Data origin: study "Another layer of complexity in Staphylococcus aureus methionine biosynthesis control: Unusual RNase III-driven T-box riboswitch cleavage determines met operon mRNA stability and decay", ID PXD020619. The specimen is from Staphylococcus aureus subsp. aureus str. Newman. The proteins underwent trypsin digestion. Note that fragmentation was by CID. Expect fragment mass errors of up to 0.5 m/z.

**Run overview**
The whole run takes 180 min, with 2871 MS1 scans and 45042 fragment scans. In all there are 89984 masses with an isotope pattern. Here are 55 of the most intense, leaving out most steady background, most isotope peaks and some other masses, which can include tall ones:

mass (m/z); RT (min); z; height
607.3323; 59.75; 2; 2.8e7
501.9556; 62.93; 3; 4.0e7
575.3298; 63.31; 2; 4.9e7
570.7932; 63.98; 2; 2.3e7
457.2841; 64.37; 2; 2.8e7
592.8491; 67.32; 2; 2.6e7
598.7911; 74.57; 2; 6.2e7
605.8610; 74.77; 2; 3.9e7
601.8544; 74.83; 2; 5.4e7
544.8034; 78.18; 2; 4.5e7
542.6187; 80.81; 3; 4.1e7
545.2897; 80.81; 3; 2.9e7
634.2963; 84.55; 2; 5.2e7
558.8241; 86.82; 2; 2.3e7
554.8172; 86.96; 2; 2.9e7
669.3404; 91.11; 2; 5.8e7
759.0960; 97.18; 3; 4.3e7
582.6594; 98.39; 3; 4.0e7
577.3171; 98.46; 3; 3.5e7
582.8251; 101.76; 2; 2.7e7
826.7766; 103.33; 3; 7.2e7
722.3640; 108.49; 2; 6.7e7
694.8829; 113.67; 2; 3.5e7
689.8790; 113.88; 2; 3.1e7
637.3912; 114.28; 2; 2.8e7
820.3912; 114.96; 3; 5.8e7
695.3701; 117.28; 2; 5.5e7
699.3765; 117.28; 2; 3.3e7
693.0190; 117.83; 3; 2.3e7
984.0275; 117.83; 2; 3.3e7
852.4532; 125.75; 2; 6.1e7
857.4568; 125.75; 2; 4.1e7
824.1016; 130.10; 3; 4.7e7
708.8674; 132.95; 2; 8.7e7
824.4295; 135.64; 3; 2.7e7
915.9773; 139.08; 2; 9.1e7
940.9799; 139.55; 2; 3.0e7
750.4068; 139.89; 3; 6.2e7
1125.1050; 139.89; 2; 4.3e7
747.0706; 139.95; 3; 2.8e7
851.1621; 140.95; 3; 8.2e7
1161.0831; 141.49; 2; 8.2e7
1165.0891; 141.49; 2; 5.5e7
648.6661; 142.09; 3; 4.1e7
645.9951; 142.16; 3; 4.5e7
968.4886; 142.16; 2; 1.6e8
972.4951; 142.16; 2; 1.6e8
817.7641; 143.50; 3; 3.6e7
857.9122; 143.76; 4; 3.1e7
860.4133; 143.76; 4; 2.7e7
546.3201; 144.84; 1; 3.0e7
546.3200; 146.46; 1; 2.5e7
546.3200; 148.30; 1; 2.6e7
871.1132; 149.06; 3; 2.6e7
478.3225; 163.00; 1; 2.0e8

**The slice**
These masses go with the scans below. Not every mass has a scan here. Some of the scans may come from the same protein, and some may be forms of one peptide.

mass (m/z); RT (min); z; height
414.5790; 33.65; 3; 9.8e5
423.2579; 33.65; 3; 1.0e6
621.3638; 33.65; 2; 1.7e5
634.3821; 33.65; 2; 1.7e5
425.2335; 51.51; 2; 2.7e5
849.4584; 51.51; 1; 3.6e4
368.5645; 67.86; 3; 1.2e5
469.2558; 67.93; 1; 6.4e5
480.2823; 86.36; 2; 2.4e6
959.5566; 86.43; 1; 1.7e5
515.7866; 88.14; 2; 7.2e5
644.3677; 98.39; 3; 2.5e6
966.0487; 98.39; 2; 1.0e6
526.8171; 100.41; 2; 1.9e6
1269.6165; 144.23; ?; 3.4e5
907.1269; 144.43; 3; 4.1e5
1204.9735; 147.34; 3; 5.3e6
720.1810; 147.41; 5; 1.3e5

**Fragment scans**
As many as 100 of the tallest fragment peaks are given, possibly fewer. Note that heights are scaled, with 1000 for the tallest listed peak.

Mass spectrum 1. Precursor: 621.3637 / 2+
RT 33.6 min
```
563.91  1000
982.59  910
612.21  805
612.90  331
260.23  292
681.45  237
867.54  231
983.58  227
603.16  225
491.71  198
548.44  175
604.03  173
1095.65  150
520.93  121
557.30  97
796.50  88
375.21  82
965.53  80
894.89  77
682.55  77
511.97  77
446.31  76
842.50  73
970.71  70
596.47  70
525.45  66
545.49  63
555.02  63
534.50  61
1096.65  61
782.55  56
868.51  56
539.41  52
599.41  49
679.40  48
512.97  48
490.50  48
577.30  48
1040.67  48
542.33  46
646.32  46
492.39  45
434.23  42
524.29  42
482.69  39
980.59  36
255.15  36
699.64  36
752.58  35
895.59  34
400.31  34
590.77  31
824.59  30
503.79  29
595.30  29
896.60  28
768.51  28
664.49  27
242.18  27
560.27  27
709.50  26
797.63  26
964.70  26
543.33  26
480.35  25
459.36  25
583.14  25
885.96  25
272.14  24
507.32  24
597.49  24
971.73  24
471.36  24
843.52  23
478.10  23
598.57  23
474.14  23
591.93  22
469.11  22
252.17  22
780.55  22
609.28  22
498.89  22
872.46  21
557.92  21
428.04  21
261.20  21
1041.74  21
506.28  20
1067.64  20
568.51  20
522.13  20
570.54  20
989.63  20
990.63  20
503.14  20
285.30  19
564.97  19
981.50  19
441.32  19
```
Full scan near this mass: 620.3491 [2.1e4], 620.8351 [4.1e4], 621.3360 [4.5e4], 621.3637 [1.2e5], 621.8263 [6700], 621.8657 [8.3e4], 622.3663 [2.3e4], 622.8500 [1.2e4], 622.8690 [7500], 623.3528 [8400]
Interpretation: DRKPVTVADLK 99%
From: Formate--tetrahydrofolate ligase (fhs, A6QHR5)
Peak annotations: 242.18 -> y2-H2O, 255.15 -> b2-NH3, 260.23 -> y2, 272.14 -> b2, 375.21 -> y3, 400.31 -> b3, 446.31 -> y4, 480.35 -> b4-NH3, 491.71 -> b9 2+, 548.44 -> b10 2+, 563.91 -> y10 2+, 596.47 -> b5, 597.49 -> b5 isotope, 612.21 -> parent-H2O 2+, 646.32 -> y6, 679.40 -> b6-H2O, 796.50 -> b7, 797.63 -> b7 isotope, 824.59 -> y8-H2O, 842.50 -> y8, 843.52 -> y8 isotope, 867.54 -> b8, 868.51 -> b8 isotope, 965.53 -> b9-NH3, 970.71 -> y9, 971.73 -> y9 isotope, 982.59 -> b9, 983.58 -> b9 isotope, 1095.65 -> b10, 1096.65 -> b10 isotope

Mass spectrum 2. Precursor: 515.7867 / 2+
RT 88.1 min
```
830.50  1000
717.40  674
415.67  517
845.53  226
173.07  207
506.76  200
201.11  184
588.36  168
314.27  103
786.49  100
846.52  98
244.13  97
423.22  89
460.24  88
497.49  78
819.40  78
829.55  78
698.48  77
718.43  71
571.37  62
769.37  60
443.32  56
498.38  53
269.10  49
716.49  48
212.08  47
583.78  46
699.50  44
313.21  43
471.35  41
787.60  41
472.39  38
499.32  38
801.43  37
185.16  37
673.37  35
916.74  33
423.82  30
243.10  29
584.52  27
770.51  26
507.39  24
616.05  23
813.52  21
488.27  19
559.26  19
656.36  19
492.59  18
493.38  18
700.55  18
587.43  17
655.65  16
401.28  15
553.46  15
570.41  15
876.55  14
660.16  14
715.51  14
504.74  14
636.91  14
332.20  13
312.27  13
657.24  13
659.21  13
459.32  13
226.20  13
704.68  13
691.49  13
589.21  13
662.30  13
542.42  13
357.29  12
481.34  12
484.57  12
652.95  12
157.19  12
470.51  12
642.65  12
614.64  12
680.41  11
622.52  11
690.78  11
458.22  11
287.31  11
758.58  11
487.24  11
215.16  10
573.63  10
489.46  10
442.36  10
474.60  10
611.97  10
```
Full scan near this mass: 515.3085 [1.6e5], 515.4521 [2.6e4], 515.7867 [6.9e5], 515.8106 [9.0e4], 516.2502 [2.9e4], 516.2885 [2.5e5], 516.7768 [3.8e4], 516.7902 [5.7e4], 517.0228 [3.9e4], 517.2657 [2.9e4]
Interpretation: SLIEQFTGK(+8) 99%
From: Phenol-soluble modulin alpha 1 peptide (psmA1, P0C7Y5)
Peak annotations: 173.07 -> a2, 201.11 -> b2, 212.08 -> y2, 313.21 -> y3, 314.27 -> b3, 415.67 -> y7 2+, 460.24 -> y4, 506.76 -> parent-H2O 2+, 588.36 -> y5, 589.21 -> y5 isotope, 717.40 -> y6, 718.43 -> b6, 801.43 -> b7-H2O, 813.52 -> y7-NH3, 819.40 -> b7, 830.50 -> y7

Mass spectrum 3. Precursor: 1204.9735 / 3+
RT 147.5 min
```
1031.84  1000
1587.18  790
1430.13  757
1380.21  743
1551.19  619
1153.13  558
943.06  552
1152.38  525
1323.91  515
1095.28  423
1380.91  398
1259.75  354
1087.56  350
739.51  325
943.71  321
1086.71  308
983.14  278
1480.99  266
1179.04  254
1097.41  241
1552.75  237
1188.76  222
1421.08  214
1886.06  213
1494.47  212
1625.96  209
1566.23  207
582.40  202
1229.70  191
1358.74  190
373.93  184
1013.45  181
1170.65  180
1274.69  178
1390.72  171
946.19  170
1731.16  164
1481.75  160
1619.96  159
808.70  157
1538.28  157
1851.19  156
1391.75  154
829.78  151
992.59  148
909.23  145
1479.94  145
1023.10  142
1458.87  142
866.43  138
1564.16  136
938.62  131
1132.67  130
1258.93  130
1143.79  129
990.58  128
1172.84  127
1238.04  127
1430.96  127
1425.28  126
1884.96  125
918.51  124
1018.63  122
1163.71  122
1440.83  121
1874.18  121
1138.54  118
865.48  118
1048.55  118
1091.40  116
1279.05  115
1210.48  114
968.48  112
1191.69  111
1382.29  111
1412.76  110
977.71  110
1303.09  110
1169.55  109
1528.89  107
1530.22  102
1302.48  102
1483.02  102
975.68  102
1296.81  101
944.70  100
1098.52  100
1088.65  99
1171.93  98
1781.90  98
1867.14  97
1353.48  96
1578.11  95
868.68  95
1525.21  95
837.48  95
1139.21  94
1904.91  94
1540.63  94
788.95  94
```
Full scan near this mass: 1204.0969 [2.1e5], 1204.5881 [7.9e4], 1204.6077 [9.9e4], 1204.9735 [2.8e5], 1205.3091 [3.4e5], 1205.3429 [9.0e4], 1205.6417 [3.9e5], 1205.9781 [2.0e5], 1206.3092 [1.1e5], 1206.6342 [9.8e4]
Interpretation: GGVDLANEVLEVIDQPNSFK(+8)PLYELELPLEQK(+8) 60%; or another sequence or form 40%
From: Formate--tetrahydrofolate ligase (fhs, A6QHR5), if the peptide is right
Peak annotations: 808.70 -> y13 2+, 837.48 -> b9-H2O, 968.48 -> b10, 977.71 -> y8, 1095.28 -> y18 2+, 1097.41 -> b11, 1098.52 -> b11 isotope, 1152.38 -> y19 2+, 1163.71 -> b22-H2O 2+, 1172.84 -> b22 2+, 1258.93 -> y21 2+, 1380.21 -> y23 2+, 1479.94 -> y12, 1551.19 -> y26 2+, 1552.75 -> b15

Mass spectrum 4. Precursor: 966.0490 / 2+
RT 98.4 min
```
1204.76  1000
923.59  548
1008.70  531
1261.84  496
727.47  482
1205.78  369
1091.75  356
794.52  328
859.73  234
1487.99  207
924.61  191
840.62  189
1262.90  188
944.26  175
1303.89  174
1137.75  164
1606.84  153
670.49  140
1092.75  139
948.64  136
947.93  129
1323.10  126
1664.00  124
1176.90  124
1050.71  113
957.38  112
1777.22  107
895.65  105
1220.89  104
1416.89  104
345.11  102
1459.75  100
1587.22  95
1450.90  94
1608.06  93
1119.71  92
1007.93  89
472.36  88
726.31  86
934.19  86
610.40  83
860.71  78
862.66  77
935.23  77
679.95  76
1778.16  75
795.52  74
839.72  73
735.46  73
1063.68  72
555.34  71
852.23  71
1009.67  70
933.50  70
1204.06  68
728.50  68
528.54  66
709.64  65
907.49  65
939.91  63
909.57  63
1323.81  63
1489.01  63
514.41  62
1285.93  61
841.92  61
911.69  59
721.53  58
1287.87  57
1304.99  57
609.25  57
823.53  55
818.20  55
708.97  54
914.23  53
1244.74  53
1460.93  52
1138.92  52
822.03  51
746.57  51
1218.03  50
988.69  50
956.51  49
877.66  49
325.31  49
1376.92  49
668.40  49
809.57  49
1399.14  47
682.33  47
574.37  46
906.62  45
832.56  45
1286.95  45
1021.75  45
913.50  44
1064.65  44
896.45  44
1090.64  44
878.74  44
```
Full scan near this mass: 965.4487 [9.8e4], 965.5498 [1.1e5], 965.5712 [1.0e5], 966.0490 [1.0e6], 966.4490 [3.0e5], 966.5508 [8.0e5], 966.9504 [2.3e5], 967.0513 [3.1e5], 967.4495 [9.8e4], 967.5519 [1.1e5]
Interpretation: NVMVALR(+10)EPALGPTFGIK(+8) 99%
From: Formate--tetrahydrofolate ligase (fhs, A6QHR5)
Peak annotations: 325.31 -> y3, 345.11 -> b3, 472.36 -> y4, 610.40 -> b6-H2O, 670.49 -> y6, 708.97 -> y13 2+, 727.47 -> y7, 728.50 -> y7 isotope, 794.52 -> b7, 795.52 -> b7 isotope, 840.62 -> y8, 859.73 -> y16 2+, 895.65 -> a8, 906.62 -> b8-NH3, 911.69 -> y9, 923.59 -> b8, 924.61 -> b8 isotope, 957.38 -> parent-H2O 2+, 1008.70 -> y10, 1009.67 -> y10 isotope, 1063.68 -> a10, 1091.75 -> b10, 1092.75 -> b10 isotope, 1119.71 -> y11-H2O, 1137.75 -> y11, 1138.92 -> y11 isotope, 1204.76 -> b11, 1205.78 -> b11 isotope, 1244.74 -> b12-NH3, 1261.84 -> b12, 1262.90 -> b12 isotope, 1285.93 -> y12-H2O, 1286.95 -> y12-H2O isotope, 1303.89 -> y12, 1304.99 -> y12 isotope, 1416.89 -> y13, 1459.75 -> b14, 1460.93 -> b14 isotope, 1487.99 -> y14, 1489.01 -> y14 isotope, 1587.22 -> y15, 1606.84 -> b15, 1664.00 -> b16

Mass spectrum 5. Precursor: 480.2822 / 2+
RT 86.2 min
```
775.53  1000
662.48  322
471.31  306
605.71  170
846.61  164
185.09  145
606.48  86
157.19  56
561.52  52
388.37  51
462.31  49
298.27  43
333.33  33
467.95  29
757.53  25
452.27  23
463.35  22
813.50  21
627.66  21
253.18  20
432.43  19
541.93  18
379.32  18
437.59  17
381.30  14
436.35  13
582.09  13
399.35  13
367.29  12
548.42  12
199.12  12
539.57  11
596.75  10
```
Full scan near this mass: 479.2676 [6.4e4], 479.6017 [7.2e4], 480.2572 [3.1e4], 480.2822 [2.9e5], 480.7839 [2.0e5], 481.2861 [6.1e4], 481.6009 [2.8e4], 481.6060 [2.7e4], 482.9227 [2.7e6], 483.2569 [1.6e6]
Interpretation: IALTEVWK 99%
From: Formate--tetrahydrofolate ligase (fhs, A6QHR5)
Peak annotations: 157.19 -> a2, 185.09 -> b2, 298.27 -> b3, 333.33 -> y2, 388.37 -> y6 2+, 432.43 -> y3, 471.31 -> parent-H2O 2+, 561.52 -> y4, 627.66 -> b6, 662.48 -> y5, 757.53 -> y6-H2O, 775.53 -> y6, 813.50 -> b7, 846.61 -> y7

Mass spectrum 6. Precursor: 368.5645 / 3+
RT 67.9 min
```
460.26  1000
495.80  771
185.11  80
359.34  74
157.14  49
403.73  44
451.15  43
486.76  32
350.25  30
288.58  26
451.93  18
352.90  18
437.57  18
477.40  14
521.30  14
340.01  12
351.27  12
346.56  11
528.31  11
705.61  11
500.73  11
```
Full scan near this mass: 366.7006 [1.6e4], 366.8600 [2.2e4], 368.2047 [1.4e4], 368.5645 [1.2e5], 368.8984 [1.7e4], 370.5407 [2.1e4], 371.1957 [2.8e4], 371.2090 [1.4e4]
Interpretation: IALTEVWK(+8)K(+8) 99%
From: Formate--tetrahydrofolate ligase (fhs, A6QHR5)
Peak annotations: 157.14 -> a2, 185.11 -> b2, 288.58 -> y4 2+, 403.73 -> y6 2+, 460.26 -> y7 2+, 486.76 -> y8-H2O 2+, 495.80 -> y8 2+, 528.31 -> b5

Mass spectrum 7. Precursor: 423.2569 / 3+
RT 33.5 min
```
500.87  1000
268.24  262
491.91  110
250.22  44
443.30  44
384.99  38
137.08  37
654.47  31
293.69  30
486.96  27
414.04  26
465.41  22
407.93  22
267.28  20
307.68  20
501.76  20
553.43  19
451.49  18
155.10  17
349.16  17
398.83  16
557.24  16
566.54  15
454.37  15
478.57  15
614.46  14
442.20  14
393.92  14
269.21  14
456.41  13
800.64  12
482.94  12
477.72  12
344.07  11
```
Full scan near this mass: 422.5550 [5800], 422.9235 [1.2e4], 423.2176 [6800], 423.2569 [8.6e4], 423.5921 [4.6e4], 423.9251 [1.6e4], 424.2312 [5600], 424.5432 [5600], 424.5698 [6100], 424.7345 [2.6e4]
Interpretation: DR(+10)K(+8)PVTVADLK(+8) 99%
From: Formate--tetrahydrofolate ligase (fhs, A6QHR5)
Peak annotations: 137.08 -> y1-H2O, 250.22 -> y2-H2O, 268.24 -> y2, 384.99 -> y10 3+, 407.93 -> b7 2+, 443.30 -> b8 2+, 491.91 -> b9-H2O 2+, 500.87 -> b9 2+, 553.43 -> y5, 614.46 -> b5, 654.47 -> y6

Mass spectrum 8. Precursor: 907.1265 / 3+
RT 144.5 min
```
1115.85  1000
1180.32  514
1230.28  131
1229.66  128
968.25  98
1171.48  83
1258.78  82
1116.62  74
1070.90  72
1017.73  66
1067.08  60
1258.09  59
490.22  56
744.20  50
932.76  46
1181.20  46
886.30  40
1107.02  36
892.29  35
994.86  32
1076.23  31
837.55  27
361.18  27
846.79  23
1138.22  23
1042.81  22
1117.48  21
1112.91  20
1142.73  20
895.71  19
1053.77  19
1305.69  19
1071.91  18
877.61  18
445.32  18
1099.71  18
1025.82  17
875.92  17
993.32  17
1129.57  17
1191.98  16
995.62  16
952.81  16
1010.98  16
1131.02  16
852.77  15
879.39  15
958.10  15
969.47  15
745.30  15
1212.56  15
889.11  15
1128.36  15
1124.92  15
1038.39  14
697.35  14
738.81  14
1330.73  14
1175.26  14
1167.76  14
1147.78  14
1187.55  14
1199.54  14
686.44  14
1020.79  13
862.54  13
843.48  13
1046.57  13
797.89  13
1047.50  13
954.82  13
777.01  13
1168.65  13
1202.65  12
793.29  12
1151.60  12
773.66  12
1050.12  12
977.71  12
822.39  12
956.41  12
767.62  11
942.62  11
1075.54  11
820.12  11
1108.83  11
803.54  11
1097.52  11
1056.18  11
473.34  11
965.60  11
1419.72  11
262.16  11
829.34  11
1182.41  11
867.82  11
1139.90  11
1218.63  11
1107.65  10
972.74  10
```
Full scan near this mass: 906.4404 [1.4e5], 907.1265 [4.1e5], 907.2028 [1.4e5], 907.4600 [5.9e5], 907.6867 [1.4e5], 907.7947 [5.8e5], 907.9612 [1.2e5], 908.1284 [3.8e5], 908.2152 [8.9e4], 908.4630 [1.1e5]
Interpretation: (cam)-FGVEPVVAINAFIHDTDAEVEYVK 85%; or another sequence or form 15%
From: Formate--tetrahydrofolate ligase (fhs, A6QHR5)
Peak annotations: 361.18 -> b3, 490.22 -> b4, 744.20 -> y20 3+, 837.55 -> y7, 968.25 -> y17 2+, 1017.73 -> y18 2+, 1067.08 -> y19 2+, 1115.85 -> y20 2+, 1171.48 -> y21-H2O 2+ or y21-NH3 2+, 1180.32 -> y21 2+, 1229.66 -> y22 2+, 1258.09 -> y23 2+

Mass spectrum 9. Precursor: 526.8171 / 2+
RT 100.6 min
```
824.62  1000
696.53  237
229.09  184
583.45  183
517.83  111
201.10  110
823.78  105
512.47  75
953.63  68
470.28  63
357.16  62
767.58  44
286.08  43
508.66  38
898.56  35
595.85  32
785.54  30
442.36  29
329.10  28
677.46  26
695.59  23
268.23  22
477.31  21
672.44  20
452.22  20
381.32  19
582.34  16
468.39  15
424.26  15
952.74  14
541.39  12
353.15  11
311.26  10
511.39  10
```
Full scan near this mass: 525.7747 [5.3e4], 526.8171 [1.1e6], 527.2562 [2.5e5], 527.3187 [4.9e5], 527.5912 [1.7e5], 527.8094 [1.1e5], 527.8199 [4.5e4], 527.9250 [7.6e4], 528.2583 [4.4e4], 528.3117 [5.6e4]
Interpretation: VEGALAMILK(+8) 99%
From: Formate--tetrahydrofolate ligase (fhs, A6QHR5)
Peak annotations: 201.10 -> a2, 229.09 -> b2, 286.08 -> b3, 357.16 -> b4, 381.32 -> y3, 442.36 -> a5, 470.28 -> b5, 477.31 -> y9 2+, 512.47 -> y4, 517.83 -> parent-H2O 2+, 541.39 -> b6, 583.45 -> y5, 672.44 -> b7, 696.53 -> y6, 767.58 -> y7, 785.54 -> b8, 824.62 -> y8, 898.56 -> b9, 953.63 -> y9

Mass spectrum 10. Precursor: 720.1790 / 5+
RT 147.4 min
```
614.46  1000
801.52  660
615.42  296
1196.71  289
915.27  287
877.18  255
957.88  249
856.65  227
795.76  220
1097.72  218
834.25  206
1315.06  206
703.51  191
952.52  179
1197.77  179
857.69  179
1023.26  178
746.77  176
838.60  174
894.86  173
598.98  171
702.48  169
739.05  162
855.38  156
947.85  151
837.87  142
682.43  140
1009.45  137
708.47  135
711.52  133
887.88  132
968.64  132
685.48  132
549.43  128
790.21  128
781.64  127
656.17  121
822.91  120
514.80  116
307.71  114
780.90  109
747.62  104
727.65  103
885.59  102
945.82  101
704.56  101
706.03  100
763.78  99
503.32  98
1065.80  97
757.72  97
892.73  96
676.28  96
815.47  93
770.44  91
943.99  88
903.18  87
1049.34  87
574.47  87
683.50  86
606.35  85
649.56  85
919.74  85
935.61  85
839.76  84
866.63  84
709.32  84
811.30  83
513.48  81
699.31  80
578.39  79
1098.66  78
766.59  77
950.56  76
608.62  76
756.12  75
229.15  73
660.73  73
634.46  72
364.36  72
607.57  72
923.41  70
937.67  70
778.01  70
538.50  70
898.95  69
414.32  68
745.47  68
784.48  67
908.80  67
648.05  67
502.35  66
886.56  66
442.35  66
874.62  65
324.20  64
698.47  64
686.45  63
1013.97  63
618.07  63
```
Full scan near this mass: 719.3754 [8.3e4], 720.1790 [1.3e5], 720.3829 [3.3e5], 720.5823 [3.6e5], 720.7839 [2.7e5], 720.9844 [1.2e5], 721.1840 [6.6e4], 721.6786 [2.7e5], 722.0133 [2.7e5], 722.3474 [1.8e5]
Interpretation: GGVDLANEVLEVIDQPNSFKPLYELELPLEQK 90%
From: Formate--tetrahydrofolate ligase (fhs, A6QHR5)
Peak annotations: 364.36 -> y6 2+, 414.32 -> a5, 442.35 -> b5, 513.48 -> b6, 614.46 -> y5, 615.42 -> y5 isotope, 727.65 -> y6, 763.78 -> y19 3+, 801.52 -> y20 3+, 838.60 -> y7-H2O or b9-NH3, 855.38 -> b9, 856.65 -> y7, 950.56 -> b10-H2O, 968.64 -> b10, 1023.26 -> y17 2+, 1097.72 -> b11, 1196.71 -> b12, 1197.77 -> b12 isotope, 1315.06 -> b24 2+ or y22 2+

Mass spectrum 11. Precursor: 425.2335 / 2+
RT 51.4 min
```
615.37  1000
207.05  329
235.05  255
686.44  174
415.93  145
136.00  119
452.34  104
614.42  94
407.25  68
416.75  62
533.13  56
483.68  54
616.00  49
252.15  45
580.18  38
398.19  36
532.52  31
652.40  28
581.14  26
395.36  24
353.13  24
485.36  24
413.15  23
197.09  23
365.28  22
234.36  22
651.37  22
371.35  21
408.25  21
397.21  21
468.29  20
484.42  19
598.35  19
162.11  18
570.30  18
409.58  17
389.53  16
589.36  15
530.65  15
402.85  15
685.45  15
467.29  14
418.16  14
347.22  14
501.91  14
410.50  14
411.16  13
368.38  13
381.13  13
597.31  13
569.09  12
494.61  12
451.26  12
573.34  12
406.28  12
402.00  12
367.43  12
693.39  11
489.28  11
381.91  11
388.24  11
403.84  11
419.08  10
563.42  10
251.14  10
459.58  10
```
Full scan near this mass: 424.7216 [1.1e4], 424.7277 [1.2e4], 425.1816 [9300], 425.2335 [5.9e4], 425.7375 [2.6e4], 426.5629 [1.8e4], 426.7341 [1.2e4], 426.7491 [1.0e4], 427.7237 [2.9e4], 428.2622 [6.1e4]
Interpretation: YAYSLPK(+8) 99%
From: Probable glycine dehydrogenase (decarboxylating) subunit 2 (gcvPB, A6QH79)
Peak annotations: 207.05 -> a2, 235.05 -> b2, 252.15 -> y2, 365.28 -> y3, 398.19 -> b3, 415.93 -> parent-H2O 2+, 452.34 -> y4, 485.36 -> b4, 615.37 -> y5, 686.44 -> y6

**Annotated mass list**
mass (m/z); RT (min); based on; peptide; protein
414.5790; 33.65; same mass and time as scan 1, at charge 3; DRKPVTVADLK; fhs
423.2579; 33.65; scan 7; DR(+10)K(+8)PVTVADLK(+8); fhs
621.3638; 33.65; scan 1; DRKPVTVADLK; fhs
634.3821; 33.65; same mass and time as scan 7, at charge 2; DR(+10)K(+8)PVTVADLK(+8); fhs
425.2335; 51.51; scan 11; YAYSLPK(+8); gcvPB
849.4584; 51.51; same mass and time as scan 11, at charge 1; YAYSLPK(+8); gcvPB
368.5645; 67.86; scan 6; IALTEVWK(+8)K(+8); fhs
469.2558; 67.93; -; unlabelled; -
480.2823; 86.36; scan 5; IALTEVWK; fhs
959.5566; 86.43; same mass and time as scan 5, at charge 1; IALTEVWK; fhs
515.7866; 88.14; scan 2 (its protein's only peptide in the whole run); SLIEQFTGK(+8); psmA1 (rests on one peptide)
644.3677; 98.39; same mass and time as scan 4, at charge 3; NVMVALR(+10)EPALGPTFGIK(+8); fhs
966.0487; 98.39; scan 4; NVMVALR(+10)EPALGPTFGIK(+8); fhs
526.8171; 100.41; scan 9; VEGALAMILK(+8); fhs
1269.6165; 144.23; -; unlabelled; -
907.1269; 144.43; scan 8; (cam)-FGVEPVVAINAFIHDTDAEVEYVK; fhs
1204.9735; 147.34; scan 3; GGVDLANEVLEVIDQPNSFK(+8)PLYELELPLEQK(+8) (uncertain); fhs, if the peptide is right
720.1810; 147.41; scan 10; GGVDLANEVLEVIDQPNSFKPLYELELPLEQK; fhs

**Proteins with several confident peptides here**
- Scans 1, 4, 5, 6, 7, 8, 9 and 10: 7 peptides of Formate--tetrahydrofolate ligase (fhs, A6QHR5). These scans cover residues 88-105, 229-249, 370-393, 403-411 and 415-446 of its 555 residues. Scan 3 may belong here too.